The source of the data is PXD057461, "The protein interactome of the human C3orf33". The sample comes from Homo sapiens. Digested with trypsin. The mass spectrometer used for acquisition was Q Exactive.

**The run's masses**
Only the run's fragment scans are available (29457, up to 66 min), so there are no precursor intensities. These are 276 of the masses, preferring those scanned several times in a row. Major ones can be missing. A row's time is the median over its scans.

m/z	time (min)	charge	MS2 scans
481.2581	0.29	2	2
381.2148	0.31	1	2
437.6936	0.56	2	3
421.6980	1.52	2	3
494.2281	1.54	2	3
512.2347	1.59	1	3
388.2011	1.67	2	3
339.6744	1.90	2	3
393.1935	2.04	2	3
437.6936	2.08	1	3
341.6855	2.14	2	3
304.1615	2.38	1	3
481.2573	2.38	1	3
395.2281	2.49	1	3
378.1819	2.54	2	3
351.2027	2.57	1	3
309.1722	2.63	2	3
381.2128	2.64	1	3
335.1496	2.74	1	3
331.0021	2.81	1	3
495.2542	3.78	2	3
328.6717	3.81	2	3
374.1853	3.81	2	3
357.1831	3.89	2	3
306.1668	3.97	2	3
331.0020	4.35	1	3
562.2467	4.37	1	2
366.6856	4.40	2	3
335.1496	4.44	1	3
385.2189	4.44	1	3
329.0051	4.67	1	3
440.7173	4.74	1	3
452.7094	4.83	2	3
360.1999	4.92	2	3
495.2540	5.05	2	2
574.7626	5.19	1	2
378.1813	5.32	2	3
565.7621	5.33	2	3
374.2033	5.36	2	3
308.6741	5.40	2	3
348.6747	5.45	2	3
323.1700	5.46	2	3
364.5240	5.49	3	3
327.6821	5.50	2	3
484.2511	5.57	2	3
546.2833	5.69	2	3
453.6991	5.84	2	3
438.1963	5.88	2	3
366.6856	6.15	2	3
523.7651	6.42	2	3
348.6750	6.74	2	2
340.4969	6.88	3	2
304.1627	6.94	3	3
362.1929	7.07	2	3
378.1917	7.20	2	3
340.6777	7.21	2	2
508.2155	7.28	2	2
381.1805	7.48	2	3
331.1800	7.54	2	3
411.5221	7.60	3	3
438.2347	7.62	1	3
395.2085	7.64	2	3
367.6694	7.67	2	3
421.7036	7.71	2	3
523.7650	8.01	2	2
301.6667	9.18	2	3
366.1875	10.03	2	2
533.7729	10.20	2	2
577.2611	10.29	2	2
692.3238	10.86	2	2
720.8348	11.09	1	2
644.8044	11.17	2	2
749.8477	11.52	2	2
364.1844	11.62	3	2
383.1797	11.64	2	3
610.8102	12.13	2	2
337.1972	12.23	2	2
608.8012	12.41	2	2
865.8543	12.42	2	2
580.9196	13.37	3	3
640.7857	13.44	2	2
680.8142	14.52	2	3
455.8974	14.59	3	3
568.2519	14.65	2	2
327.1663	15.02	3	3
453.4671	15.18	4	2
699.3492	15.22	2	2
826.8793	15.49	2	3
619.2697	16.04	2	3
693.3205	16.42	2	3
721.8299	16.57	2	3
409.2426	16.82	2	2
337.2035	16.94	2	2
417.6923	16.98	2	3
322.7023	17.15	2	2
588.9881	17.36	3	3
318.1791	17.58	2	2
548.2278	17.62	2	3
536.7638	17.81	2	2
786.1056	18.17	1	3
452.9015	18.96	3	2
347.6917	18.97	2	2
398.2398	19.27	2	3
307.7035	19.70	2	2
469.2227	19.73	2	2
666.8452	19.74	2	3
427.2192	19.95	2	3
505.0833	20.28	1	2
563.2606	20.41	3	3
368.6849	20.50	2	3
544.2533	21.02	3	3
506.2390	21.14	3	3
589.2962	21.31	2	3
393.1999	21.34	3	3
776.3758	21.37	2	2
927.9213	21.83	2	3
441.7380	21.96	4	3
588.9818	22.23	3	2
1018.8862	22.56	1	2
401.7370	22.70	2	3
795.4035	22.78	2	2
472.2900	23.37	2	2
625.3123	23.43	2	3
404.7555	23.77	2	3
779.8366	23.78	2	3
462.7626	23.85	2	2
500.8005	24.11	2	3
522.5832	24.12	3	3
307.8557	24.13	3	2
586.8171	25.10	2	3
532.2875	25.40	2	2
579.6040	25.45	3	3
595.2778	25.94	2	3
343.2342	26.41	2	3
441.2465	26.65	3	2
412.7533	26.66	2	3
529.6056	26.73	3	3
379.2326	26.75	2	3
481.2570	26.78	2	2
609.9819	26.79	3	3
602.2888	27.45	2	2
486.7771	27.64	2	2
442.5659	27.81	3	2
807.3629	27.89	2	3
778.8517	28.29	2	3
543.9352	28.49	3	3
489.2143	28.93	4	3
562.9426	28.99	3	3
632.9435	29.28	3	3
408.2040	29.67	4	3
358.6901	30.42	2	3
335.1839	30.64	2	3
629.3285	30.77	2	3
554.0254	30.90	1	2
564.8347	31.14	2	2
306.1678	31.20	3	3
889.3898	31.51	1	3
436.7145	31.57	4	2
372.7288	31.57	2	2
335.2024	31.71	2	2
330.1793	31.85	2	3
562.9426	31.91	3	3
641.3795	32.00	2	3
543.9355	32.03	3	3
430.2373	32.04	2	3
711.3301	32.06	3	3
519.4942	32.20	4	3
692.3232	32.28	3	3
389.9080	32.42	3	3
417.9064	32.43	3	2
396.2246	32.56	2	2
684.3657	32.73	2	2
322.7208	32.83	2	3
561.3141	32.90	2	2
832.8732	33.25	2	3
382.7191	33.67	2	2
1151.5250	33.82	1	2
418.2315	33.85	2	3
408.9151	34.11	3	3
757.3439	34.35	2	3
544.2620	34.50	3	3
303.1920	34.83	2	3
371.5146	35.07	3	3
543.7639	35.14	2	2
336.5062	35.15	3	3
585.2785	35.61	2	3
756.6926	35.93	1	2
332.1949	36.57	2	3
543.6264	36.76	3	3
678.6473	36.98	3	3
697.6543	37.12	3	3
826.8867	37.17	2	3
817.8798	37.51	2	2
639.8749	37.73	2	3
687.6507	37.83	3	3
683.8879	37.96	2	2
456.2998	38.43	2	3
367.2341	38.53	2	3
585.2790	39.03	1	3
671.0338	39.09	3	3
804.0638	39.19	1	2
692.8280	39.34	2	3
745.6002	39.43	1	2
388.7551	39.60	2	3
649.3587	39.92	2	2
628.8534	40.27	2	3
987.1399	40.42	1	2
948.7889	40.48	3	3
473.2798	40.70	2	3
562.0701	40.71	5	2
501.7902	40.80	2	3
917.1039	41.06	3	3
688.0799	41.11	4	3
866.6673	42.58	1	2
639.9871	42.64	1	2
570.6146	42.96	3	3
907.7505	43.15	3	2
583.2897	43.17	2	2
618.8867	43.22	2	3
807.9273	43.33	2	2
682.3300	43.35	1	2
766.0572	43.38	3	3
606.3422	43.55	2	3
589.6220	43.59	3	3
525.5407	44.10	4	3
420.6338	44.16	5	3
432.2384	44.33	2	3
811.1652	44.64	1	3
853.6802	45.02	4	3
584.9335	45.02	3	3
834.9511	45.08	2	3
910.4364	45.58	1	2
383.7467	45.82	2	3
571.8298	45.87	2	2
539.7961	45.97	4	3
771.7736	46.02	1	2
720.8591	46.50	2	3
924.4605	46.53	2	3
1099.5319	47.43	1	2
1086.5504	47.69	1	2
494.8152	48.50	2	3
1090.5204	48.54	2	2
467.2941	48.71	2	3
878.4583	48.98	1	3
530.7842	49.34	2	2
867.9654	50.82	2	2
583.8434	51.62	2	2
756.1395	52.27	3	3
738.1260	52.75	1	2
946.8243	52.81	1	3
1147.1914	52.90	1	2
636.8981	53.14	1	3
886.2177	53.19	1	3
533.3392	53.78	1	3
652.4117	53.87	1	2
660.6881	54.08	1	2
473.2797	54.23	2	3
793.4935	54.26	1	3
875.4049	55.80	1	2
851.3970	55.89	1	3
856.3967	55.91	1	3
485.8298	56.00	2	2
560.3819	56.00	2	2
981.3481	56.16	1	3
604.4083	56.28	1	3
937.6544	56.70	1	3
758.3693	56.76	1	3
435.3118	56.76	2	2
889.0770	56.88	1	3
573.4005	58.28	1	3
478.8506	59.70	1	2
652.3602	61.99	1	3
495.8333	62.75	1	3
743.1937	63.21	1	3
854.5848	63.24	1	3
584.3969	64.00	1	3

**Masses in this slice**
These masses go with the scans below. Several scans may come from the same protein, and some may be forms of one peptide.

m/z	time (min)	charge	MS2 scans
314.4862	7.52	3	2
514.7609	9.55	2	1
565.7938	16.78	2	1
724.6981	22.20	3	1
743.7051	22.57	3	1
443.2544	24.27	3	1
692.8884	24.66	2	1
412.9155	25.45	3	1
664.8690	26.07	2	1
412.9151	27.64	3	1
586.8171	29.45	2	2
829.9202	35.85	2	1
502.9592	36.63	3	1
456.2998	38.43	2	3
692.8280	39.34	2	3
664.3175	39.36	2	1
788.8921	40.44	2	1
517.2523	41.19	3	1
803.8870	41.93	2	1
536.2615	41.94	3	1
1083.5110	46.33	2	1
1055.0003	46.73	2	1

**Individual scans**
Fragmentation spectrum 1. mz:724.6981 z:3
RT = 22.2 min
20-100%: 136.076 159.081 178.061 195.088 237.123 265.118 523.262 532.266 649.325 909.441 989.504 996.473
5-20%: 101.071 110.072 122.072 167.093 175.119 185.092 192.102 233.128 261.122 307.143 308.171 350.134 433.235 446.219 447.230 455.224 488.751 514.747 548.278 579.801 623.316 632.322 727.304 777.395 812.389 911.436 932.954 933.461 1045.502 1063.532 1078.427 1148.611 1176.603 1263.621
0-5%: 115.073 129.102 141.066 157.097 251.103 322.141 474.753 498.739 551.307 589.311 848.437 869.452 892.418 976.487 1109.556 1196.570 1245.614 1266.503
ID: GHLSRPEAQSLSPYTTSANR (0.99)
Assignments: 101.07 imm Q, 110.07 imm H, 136.08 imm Y, 157.10 SP-CO internal, 167.09 a2+, 175.12 y1+, 185.09 SP internal, 195.09 b2+, 233.13 PY-CO internal, 237.12 YT-CO internal, 261.12 PY internal, 265.12 YT internal, 308.17 b3+, 446.22 y8-H2O++, 447.23 y4+, 455.22 y8++, 488.75 b9++, 498.74 y9++, 523.26 b10-H2O++, 532.27 b10++, 548.28 y5+, 551.31 b5+, 579.80 b11-H2O++, 623.32 b12-H2O++, 632.32 b12++, 649.33 y6+, 777.40 b7+, 812.39 y7+, 848.44 b8+, 892.42 y8-NH3+, 909.44 y8+, 932.95 y17++, 933.46 b18-H2O++, 976.49 b9+, 989.50 y18++, 996.47 y9+, 1063.53 b10+, 1109.56 y10+, 1148.61 a11+, 1176.60 b11+

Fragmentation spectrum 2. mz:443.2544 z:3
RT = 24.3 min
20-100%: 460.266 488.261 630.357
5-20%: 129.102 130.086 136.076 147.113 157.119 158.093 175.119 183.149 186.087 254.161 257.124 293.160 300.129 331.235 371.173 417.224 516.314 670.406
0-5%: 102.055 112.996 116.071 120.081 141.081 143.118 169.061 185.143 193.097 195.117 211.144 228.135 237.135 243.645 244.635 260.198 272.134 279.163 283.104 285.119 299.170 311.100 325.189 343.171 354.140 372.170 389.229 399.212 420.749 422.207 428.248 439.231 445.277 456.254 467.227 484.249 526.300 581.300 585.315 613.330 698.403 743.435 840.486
ID: RPYAPINANAIK (0.99)
Assignments: 129.10 y1-H2O+, 130.09 y1-NH3+, 136.08 imm Y, 147.11 y1+, 158.09 NA-CO internal, 183.15 PI-CO internal, 186.09 NA internal, 211.14 PI internal, 228.14 IN internal, 237.14 b2-NH3+, 244.64 b4++, 254.16 b2+, 257.12 ANA internal, 260.20 y2+, 293.16 b5++, 299.17 INA internal, 300.13 NAN internal, 325.19 PIN internal, 331.24 y3+, 389.23 a3+, 399.21 b3-H2O+, 417.22 b3+, 420.75 y8++, 428.25 y4-NH3+, 445.28 y4+, 460.27 a4+, 488.26 b4+, 516.31 y5+, 581.30 PINANA internal, 585.32 b5+, 613.33 y6-NH3+, 630.36 y6+, 670.41 a6+, 698.40 b6+, 743.44 y7+, 840.49 y8+

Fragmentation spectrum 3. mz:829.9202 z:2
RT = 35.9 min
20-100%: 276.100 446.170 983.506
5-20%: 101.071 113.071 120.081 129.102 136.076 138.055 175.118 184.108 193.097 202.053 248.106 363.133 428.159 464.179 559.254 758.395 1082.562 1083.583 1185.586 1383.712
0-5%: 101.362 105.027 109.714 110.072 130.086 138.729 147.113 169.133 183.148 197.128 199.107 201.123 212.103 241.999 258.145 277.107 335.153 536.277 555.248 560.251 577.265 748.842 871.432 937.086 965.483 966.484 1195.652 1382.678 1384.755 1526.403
ID: [+57.0215]-AM[+15.9949]STLVPQGGPVLC[+57.0215]R (0.90)
Assignments: 101.07 a1+, 169.13 VP-CO internal, 175.12 y1+, 197.13 VP internal, 212.10 b2-CH4SO+, 248.11 a2+, 276.10 b2+, 335.15 y2+, 363.13 b3+, 446.17 b4-H2O+, 464.18 b4+, 536.28 PQGGPV internal, 559.25 b5-H2O+, 577.27 b5+, 758.40 y7+, 966.48 y9-NH3+, 983.51 y9+, 1082.56 y10+, 1195.65 y11+

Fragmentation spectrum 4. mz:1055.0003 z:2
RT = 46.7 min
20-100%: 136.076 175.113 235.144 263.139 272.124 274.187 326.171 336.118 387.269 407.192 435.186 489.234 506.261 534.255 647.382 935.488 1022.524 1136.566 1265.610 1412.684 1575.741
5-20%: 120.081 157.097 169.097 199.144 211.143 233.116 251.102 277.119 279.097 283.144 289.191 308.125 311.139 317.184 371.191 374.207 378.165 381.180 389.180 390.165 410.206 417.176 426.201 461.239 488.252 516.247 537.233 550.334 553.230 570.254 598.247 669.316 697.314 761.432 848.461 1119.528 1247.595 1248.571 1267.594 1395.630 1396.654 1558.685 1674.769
ID: VGDYVYFENSSSNPYLVR (0.99)
Assignments: 120.08 imm F, 136.08 imm Y, 157.10 b2+, 235.14 YV-CO internal, 251.10 DY-CO internal, 263.14 YV internal, 272.12 b3+, 274.19 y2+, 277.12 FE internal, 279.10 DY internal, 283.14 YF-CO internal, 311.14 YF internal, 336.12 GDY internal, 374.21 PYL internal, 378.17 DYV internal, 387.27 y3+, 407.19 a4+, 410.21 VYF internal, 417.18 b4-H2O+, 426.20 YVY internal, 435.19 b4+, 488.25 NPYL internal, 506.26 a5+, 516.25 b5-H2O+, 534.26 b5+, 550.33 y4+, 647.38 y5+, 697.31 b6+, 761.43 y6+, 848.46 y7+, 935.49 y8+, 1022.52 y9+, 1136.57 y10+, 1247.60 y11-H2O+, 1265.61 y11+, 1412.68 y12+, 1575.74 y13+

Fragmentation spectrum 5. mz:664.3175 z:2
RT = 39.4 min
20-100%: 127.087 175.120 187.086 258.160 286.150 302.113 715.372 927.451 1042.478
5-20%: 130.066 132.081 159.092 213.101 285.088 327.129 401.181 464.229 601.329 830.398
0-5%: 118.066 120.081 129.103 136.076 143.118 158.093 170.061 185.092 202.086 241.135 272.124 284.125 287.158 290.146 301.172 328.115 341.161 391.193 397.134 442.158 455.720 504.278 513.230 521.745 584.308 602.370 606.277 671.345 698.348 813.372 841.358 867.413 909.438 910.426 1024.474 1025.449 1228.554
ID: VWDPDNPLTDR (0.99)
Assignments: 158.09 y1-NH3+, 159.09 imm W, 175.12 y1+, 258.16 a2+, 290.15 y2+, 301.17 y5++, 302.11 WD internal, 327.13 PDN internal, 328.12 DPD internal, 391.19 y3+, 401.18 b3+, 442.16 DPDN internal, 455.72 y8-NH3++, 464.23 y8++, 504.28 y4+, 513.23 y9-NH3++, 521.75 y9++, 584.31 y5-NH3+, 601.33 y5+, 698.35 y6-NH3+, 715.37 y6+, 813.37 y7-NH3+, 830.40 y7+, 909.44 y8-H2O+, 910.43 y8-NH3+, 927.45 y8+, 1024.47 y9-H2O+, 1025.45 y9-NH3+, 1042.48 y9+, 1228.55 y10+

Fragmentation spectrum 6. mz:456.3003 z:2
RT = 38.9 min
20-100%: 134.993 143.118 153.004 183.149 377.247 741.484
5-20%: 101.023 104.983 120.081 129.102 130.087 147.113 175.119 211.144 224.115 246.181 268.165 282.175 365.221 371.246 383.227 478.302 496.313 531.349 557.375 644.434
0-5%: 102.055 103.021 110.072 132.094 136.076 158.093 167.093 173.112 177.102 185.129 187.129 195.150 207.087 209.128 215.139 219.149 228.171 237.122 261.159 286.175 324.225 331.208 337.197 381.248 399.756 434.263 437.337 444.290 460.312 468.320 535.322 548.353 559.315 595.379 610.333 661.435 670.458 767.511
ID: [+57.0215]-LPLATIVK (0.90)
Assignments: 129.10 y1-H2O+, 130.09 y1-NH3+, 143.12 a1+, 147.11 y1+, 228.17 y2-H2O+, 246.18 y2+, 268.17 b2+, 286.18 LAT internal, 371.25 y7++, 381.25 b3+, 383.23 PLAT internal, 460.31 y4+, 496.31 PLATI internal, 531.35 y5+, 535.32 b5-H2O+, 595.38 PLATIV internal, 644.43 y6+, 741.48 y7+

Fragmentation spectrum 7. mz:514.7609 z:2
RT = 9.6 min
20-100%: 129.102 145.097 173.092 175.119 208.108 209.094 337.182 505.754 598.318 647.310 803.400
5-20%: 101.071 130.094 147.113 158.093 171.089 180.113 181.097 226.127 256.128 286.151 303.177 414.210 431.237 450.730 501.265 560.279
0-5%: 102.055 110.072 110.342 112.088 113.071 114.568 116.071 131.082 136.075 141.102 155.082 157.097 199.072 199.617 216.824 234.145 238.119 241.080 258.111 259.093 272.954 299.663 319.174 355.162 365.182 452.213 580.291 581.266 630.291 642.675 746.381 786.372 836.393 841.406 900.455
ID: QPGVSEQQR (0.99)
Assignments: 101.07 a1+, 102.06 imm E, 112.09 imm R-NH3, 129.10 GV-CO internal, 155.08 PG internal, 157.10 GV internal, 158.09 y1-NH3+, 175.12 y1+, 208.11 b2-H2O+, 209.09 b2-NH3+, 258.11 EQ internal, 286.15 y2-NH3+, 303.18 y2+, 365.18 b4-NH3+, 414.21 y3-NH3+, 431.24 y3+, 450.73 y8++, 452.21 b5-NH3+, 505.75 parent-H2O++, 560.28 y4+, 630.29 y5-NH3+, 647.31 y5+, 746.38 y6+, 786.37 y7-NH3+, 803.40 y7+, 836.39 b8-H2O+, 900.46 y8+

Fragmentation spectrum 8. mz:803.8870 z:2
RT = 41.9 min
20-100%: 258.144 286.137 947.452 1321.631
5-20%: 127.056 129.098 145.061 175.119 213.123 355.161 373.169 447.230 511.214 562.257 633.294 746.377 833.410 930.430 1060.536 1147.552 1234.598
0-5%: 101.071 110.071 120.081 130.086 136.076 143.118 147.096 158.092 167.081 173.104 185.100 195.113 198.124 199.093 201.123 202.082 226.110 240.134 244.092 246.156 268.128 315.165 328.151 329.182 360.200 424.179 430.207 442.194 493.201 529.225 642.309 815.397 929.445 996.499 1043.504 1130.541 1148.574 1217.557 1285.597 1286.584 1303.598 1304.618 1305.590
ID: [+57.0215]-DISSSLNSLADSNAR (0.65); D[+57.0215]ISSSLNSLADSNAR (0.05)
The site of the modification is ambiguous.
Assignments (best match): 145.06 a1+, 158.09 y1-NH3+, 175.12 y1+, 201.12 IS internal, 202.08 NS internal, 246.16 y2+, 258.14 a2+, 268.13 b2-H2O+, 286.14 b2+, 315.17 SLN internal, 355.16 b3-H2O+, 360.20 y3+, 373.17 b3+, 430.21 y4-NH3+, 442.19 b4-H2O+, 447.23 y4+, 529.23 b5-H2O+, 562.26 y5+, 633.29 y6+, 642.31 b6-H2O+, 746.38 y7+, 815.40 y8-H2O+, 833.41 y8+, 929.45 y9-H2O+, 930.43 y9-NH3+, 947.45 y9+, 1043.50 y10-NH3+, 1060.54 y10+, 1130.54 y11-NH3+, 1234.60 y12+, 1321.63 y13+

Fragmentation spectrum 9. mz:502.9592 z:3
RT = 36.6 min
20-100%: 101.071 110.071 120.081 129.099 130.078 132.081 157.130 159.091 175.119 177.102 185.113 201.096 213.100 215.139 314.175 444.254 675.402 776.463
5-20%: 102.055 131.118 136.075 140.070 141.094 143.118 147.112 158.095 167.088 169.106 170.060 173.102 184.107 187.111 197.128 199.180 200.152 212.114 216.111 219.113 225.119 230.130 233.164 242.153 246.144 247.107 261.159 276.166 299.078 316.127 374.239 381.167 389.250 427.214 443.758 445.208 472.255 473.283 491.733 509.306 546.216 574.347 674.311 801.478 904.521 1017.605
ID: QTFLLQTTK[+57.0215]LTR (0.75)
Assignments: 101.07 a1+, 120.08 imm F, 158.10 y1-NH3+, 175.12 y1+, 276.17 y2+, 389.25 y3+, 443.76 y7-H2O++, 444.25 y7-NH3++, 472.26 b4-H2O+, 509.31 y8++, 776.46 y6+, 904.52 y7+, 1017.61 y8+

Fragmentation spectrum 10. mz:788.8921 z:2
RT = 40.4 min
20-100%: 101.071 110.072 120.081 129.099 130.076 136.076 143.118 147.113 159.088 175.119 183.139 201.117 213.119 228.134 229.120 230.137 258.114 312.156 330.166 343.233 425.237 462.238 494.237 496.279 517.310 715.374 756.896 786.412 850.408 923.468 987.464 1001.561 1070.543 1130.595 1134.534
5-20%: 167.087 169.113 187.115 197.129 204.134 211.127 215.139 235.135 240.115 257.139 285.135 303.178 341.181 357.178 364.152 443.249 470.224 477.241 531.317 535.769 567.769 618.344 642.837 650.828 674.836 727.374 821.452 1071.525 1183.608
ID: DITLFHAM[+15.9949]DTLQR (0.99)
Assignments: 101.07 imm Q, 110.07 imm H, 120.08 imm F, 175.12 y1+, 229.12 b2+, 303.18 y2+, 312.16 b3-H2O+, 330.17 b3+, 425.24 b4-H2O+, 443.25 b4+, 462.24 y8-CH4SO++, 494.24 y8++, 517.31 y4+, 535.77 y9-CH4SO++, 567.77 y9++, 642.84 y11-CH4SO++, 674.84 y11++, 715.37 y6-CH4SO+, 727.37 b6+, 756.90 parent-CH4SO++, 786.41 y7-CH4SO+, 850.41 y7+, 923.47 y8-CH4SO+, 987.46 y8+, 1070.54 y9-CH4SO+, 1134.53 y9+

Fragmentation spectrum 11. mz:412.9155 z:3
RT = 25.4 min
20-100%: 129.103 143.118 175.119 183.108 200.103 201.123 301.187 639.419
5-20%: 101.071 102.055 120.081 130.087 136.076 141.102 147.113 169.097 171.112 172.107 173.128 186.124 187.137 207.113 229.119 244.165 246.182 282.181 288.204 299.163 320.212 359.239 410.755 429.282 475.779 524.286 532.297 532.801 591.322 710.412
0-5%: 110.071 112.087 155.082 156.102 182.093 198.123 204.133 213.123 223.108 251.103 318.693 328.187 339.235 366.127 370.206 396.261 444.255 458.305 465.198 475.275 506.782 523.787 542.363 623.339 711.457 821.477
ID: DLVAQAPLK[+57.0215]PK (0.65)
Assignments: 101.07 imm Q, 129.10 y1-H2O+, 130.09 y1-NH3+, 147.11 y1+, 201.12 a2+, 229.12 b2+, 244.17 y2+, 282.18 APL internal, 320.21 y5++, 328.19 b3+, 370.21 VAQA internal, 396.26 PLK[+57.0215] internal, 429.28 y3+, 542.36 y4+, 639.42 y5+

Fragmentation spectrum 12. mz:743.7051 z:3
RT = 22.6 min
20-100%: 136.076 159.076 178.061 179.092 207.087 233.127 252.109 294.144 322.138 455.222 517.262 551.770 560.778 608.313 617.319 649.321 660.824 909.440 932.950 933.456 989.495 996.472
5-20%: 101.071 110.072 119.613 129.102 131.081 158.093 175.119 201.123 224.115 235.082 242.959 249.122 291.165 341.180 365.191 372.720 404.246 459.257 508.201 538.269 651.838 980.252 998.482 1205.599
ID: GH[+57.0215]LSRPEAQSLSPYTTSANR (0.25); [+57.0215]-GHLSRPEAQSLSPYTTSANR (0.10)
The site of the modification is ambiguous.
Assignments (best match): 101.07 imm Q, 110.07 imm H, 131.08 SA-CO internal, 136.08 imm Y, 158.09 y1-NH3+, 159.08 SA internal, 175.12 y1+, 201.12 LS internal, 224.12 a2+, 252.11 b2+, 365.19 b3+, 455.22 y8++, 517.26 b9++, 551.77 b10-H2O++, 560.78 b10++, 608.31 b11-H2O++, 617.32 b11++, 649.32 y6+, 651.84 b12-H2O++, 660.82 b12++, 909.44 y8+, 932.95 y17++, 933.46 y17++ isotope, 989.50 y18++, 996.47 y9+

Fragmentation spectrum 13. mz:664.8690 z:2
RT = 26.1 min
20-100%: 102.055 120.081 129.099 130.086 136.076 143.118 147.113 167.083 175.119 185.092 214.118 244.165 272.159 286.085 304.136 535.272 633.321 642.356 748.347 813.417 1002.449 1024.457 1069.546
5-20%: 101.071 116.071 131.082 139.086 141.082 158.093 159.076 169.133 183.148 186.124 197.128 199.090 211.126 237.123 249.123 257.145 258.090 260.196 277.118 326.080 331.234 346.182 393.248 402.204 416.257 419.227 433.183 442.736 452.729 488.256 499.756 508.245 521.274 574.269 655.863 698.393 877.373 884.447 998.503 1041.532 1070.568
Compared with scan 2, this peptide measures about 0.98 Da heavier. The peaks in common include scan 2's b4+, b6+, y1+, y2+ and y3+.
ID: RPYAPIN[+0.9840]ANAIK (0.95)
Assignments: 130.09 y1-NH3+, 136.08 imm Y, 147.11 y1+, 260.20 y2+, 331.23 y3+, 442.74 b8++, 488.26 b4+, 499.76 b9++, 535.27 b10++, 655.86 parent-H2O++, 698.39 b6+, 813.42 b7+, 884.45 b8+, 998.50 b9+, 1069.55 b10+

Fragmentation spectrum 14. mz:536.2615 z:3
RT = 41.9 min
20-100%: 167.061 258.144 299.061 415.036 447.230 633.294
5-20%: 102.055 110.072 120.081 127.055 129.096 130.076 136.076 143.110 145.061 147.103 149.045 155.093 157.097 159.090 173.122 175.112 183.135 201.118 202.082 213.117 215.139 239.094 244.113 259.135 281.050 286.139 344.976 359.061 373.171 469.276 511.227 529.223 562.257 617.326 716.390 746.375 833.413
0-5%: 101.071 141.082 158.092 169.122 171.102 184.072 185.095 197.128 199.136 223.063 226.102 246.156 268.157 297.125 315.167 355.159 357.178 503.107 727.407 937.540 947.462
ID: [+57.0215]-DISSSLNSLADSNAR (0.65); D[+57.0215]ISSSLNSLADSNAR (0.10)
The site of the modification is ambiguous.
Assignments (best match): 145.06 a1+, 158.09 y1-NH3+, 246.16 y2+, 258.14 a2+, 286.14 b2+, 315.17 SLN internal, 355.16 b3-H2O+, 373.17 b3+, 447.23 y4+, 529.22 b5-H2O+, 562.26 y5+, 633.29 y6+, 746.38 y7+, 833.41 y8+, 947.46 y9+

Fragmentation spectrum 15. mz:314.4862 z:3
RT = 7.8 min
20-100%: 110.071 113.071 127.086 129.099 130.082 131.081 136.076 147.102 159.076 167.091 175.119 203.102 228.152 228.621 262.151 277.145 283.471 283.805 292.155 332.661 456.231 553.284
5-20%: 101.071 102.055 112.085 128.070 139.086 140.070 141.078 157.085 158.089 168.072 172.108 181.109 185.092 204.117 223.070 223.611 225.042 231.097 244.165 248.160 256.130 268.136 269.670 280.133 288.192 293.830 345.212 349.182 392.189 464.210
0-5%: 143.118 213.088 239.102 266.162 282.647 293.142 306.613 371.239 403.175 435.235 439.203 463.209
ID: GTTEPH[+57.0215]SR (0.90)
Assignments: 102.06 imm E, 110.07 imm H, 131.08 a2+, 159.08 b2+, 175.12 y1+, 228.62 y3++, 262.15 y2+, 277.15 y4++, 332.66 y5-H2O++, 392.19 y6++, 439.20 y3-NH3+, 456.23 y3+, 553.28 y4+

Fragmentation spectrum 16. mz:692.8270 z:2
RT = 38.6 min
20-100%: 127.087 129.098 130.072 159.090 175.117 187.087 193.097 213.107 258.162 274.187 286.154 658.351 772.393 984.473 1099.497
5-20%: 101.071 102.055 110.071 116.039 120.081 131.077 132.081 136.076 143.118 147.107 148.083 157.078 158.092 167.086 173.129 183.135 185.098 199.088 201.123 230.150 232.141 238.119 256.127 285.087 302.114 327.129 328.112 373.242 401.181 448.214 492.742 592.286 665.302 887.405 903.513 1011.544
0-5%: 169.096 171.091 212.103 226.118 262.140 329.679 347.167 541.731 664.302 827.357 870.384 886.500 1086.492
Relative to scan 5, this peptide measures about 57.02 Da heavier. The peaks in common include scan 5's b3+ and y1+. Moved by the same mass, divided by the ion's charge: scan 5's y2+ to 347.17, y3+ to 448.21, y5+ to 658.35, y5++ to 329.68, y6+ to 772.39.
ID: VWDPDNPLTD[+57.0215]R (0.75)
Assignments: 158.09 y1-NH3+, 159.09 imm W, 175.12 y1+, 212.10 NP internal, 258.16 a2+, 286.15 b2+, 302.11 WD internal, 327.13 PDN internal, 328.11 DPD internal, 329.68 y5++, 347.17 y2+, 401.18 b3+, 448.21 y3+, 492.74 y8++, 658.35 y5+, 772.39 y6+, 984.47 y8+, 1099.50 y9+

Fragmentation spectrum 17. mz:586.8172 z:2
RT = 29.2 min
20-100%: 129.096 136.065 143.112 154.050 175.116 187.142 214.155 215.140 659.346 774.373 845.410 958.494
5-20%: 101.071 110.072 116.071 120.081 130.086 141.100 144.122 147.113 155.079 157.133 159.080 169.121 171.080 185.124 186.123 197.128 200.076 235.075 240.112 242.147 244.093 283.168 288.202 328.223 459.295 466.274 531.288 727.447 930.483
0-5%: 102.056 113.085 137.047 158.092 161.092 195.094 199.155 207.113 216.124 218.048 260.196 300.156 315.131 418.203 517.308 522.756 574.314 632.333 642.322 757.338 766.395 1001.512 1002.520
ID: TLLADQGE[+57.0215]IR (0.75)
Assignments: 101.07 imm Q, 158.09 y1-NH3+, 175.12 y1+, 187.14 a2+, 197.13 b2-H2O+, 215.14 b2+, 244.09 DQ internal, 288.20 y2+, 300.16 E[+57.0215]I internal, 315.13 ADQ internal, 328.22 b3+, 531.29 y4+, 642.32 y5-NH3+, 659.35 y5+, 774.37 y6+, 845.41 y7+, 958.49 y8+

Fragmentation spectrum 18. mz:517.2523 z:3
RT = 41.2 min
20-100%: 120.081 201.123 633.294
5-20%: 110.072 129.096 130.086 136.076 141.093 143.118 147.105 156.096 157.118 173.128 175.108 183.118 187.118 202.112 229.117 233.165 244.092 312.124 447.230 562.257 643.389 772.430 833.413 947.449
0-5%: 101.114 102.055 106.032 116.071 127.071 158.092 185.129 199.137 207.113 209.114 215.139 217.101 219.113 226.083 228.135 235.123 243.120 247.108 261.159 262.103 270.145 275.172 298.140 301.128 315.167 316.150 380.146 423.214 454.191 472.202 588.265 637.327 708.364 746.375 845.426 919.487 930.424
ID: DISSSLNSLADSNAR (0.99)
Assignments: 158.09 y1-NH3+, 201.12 a2+, 229.12 b2+, 244.09 SSS-H2O internal, 262.10 SSS internal, 298.14 b3-H2O+, 315.17 SLN internal, 316.15 b3+, 447.23 y4+, 472.20 b5-H2O+, 562.26 y5+, 633.29 y6+, 746.38 y7+, 833.41 y8+, 930.42 y9-NH3+, 947.45 y9+

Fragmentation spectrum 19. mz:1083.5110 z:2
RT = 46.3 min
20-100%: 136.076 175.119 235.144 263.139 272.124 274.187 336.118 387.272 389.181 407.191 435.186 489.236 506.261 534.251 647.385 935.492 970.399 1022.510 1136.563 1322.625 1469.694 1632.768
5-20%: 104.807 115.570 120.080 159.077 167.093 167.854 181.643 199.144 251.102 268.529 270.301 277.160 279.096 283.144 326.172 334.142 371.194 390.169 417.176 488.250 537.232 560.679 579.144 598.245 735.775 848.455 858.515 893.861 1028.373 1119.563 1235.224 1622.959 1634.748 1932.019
Against scan 4, the neutral mass is about 57.02 Da heavier. The peaks in common include scan 4's b5+, y2+, y3+, y5+, y7+, y8+, y9+ and y10+. Shifted by that mass: scan 4's y11+ to 1322.63, y12+ to 1469.69, y13+ to 1632.77.
ID: VGDYVYFE[+57.0215]NSSSNPYLVR (0.90)
Assignments: 120.08 imm F, 136.08 imm Y, 175.12 y1+, 235.14 YV-CO internal, 251.10 DY-CO internal, 263.14 YV internal, 272.12 b3+, 274.19 y2+, 279.10 DY internal, 336.12 GDY internal, 387.27 y3+, 407.19 a4+, 417.18 b4-H2O+, 435.19 b4+, 488.25 NPYL internal, 506.26 a5+, 534.25 b5+, 647.39 y5+, 848.46 y7+, 935.49 y8+, 1022.51 y9+, 1136.56 y10+, 1322.63 y11+, 1469.69 y12+, 1632.77 y13+

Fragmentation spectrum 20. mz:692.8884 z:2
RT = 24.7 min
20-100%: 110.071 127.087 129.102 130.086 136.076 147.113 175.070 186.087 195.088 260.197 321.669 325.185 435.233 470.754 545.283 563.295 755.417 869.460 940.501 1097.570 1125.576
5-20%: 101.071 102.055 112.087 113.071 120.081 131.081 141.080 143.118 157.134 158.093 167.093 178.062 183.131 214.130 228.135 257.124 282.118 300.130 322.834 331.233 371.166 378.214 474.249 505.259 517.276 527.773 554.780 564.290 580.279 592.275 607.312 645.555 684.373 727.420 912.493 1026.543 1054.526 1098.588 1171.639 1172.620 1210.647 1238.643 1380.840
Compared with scan 2, this peptide measures about 57.02 Da heavier. The peaks in common include that scan's y1+, y2+ and y3+. Shifted by that mass: scan 2's b3+ to 474.25, b4+ to 545.28, b6+ to 755.42.
ID: [+57.0215]-RPYAPINANAIK (0.65)
Assignments: 112.09 imm R-NH3, 129.10 y1-H2O+, 130.09 y1-NH3+, 136.08 imm Y, 147.11 y1+, 158.09 NA-CO internal, 186.09 NA internal, 214.13 b1+, 228.14 IN internal, 257.12 ANA internal, 260.20 y2+, 300.13 NAN internal, 325.19 PIN internal, 331.23 y3+, 371.17 NANA internal, 378.21 b6++, 435.23 b7++, 470.75 b8++, 474.25 b3+, 527.77 b9++, 545.28 b4+, 554.78 b10-NH3++, 563.30 b10++, 684.37 parent-NH3++, 727.42 a6+, 755.42 b6+, 869.46 b7+, 940.50 b8+, 1026.54 a9+, 1054.53 b9+, 1125.58 b10+, 1171.64 y11+, 1238.64 b11+

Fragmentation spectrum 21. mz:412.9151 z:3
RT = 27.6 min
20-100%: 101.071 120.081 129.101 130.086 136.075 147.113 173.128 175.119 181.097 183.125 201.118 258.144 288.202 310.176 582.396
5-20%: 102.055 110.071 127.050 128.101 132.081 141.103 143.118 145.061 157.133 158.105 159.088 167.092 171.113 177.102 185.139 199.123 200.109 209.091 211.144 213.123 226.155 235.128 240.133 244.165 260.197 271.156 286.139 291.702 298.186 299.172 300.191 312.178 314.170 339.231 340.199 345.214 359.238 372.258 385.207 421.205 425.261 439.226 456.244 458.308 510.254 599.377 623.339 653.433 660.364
ID: [+57.0215]-DLVAQAPLKPK (0.60); D[+57.0215]LVAQAPLKPK (0.10)
The site of the modification is ambiguous.
Assignments (best match): 101.07 imm Q, 129.10 y1-H2O+, 130.09 y1-NH3+, 145.06 a1+, 147.11 y1+, 226.16 y2-H2O+, 244.17 y2+, 258.14 a2+, 286.14 b2+, 291.70 y5++, 372.26 y3+, 385.21 b3+, 456.24 b4+, 582.40 y5+, 653.43 y6+

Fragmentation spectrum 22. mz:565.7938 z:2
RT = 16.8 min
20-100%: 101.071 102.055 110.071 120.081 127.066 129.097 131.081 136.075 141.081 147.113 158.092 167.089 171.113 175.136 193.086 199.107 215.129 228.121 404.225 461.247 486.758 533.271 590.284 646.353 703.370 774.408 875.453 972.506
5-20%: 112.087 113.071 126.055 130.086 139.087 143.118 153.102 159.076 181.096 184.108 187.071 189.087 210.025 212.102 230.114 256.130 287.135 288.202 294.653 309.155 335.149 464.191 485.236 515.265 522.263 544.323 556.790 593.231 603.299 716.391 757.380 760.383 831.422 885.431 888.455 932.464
ID: [+57.0215]-TPTQLEGATR (0.85)
Assignments: 101.07 imm Q, 102.06 imm E, 112.09 imm R-NH3, 131.08 a1+, 158.09 y1-NH3+, 159.08 b1+, 212.10 GAT-H2O internal, 230.11 GAT internal, 256.13 b2+, 404.23 y4+, 485.24 b4+, 486.76 y9++, 515.27 y5-H2O+, 533.27 y5+, 556.79 parent-H2O++, 646.35 y6+, 757.38 y7-NH3+, 774.41 y7+, 875.45 y8+, 972.51 y9+

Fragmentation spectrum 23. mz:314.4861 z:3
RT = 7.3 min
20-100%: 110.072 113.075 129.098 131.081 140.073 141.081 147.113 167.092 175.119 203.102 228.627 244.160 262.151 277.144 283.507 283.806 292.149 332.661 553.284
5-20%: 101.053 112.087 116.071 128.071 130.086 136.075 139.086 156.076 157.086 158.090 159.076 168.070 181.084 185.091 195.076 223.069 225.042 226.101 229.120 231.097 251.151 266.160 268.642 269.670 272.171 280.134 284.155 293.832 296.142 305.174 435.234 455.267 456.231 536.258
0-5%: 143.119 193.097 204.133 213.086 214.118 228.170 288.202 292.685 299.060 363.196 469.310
The same precursor as scan 15. Recurring here: that scan's b2+, y1+, y2+, y3+, y4+ and y4++.
ID: GTTEPH[+57.0215]SR (0.90)
Assignments: 110.07 imm H, 112.09 imm R-NH3, 131.08 a2+, 158.09 y1-NH3+, 159.08 b2+, 175.12 y1+, 262.15 y2+, 277.14 y4++, 332.66 y5-H2O++, 456.23 y3+, 536.26 y4-NH3+, 553.28 y4+

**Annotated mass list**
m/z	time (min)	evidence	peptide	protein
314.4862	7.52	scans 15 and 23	GTTEPH[+57.0215]SR	MTA2
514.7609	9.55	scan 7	QPGVSEQQR	MTA2
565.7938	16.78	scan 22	[+57.0215]-TPTQLEGATR	MTA2
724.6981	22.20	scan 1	GHLSRPEAQSLSPYTTSANR	MTA2
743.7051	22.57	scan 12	GH[+57.0215]LSRPEAQSLSPYTTSANR (only a guess)	MTA2, if the peptide is right
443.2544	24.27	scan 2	RPYAPINANAIK	MTA2
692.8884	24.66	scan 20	[+57.0215]-RPYAPINANAIK (uncertain)	MTA2, if the peptide is right
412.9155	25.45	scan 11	DLVAQAPLK[+57.0215]PK (uncertain)	MTA2, if the peptide is right
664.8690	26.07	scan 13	RPYAPIN[+0.9840]ANAIK	MTA2
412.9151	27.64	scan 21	[+57.0215]-DLVAQAPLKPK (uncertain)	MTA2, if the peptide is right
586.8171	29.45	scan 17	TLLADQGE[+57.0215]IR (uncertain)	MTA2, if the peptide is right
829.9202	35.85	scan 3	[+57.0215]-AM[+15.9949]STLVPQGGPVLC[+57.0215]R	MTA2
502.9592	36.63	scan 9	QTFLLQTTK[+57.0215]LTR (uncertain)	MTA2, if the peptide is right
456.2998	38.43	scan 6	[+57.0215]-LPLATIVK	MTA2
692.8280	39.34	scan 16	VWDPDNPLTD[+57.0215]R (uncertain)	MTA2, if the peptide is right
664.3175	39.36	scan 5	VWDPDNPLTDR	MTA2
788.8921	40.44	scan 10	DITLFHAM[+15.9949]DTLQR	MTA2
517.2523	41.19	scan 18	DISSSLNSLADSNAR	MTA2
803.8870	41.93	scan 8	[+57.0215]-DISSSLNSLADSNAR (uncertain)	MTA2, if the peptide is right
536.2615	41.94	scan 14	[+57.0215]-DISSSLNSLADSNAR (uncertain)	MTA2, if the peptide is right
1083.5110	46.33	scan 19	VGDYVYFE[+57.0215]NSSSNPYLVR	MTA2
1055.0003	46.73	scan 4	VGDYVYFENSSSNPYLVR	MTA2

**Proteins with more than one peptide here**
- Scans 1, 2, 3, 4, 5, 6, 7, 10, 13, 15, 18, 19, 22 and 23: 11 peptides of Metastasis-associated protein MTA2 (MTA2, O94776). These scans cover residues 8-25, 50-64, 72-80, 178-188, 228-240, 248-262, 406-443, 481-492 and 515-522 of its 668 residues. Scans 8, 9, 11, 12, 14, 16, 17, 20 and 21 may belong here too.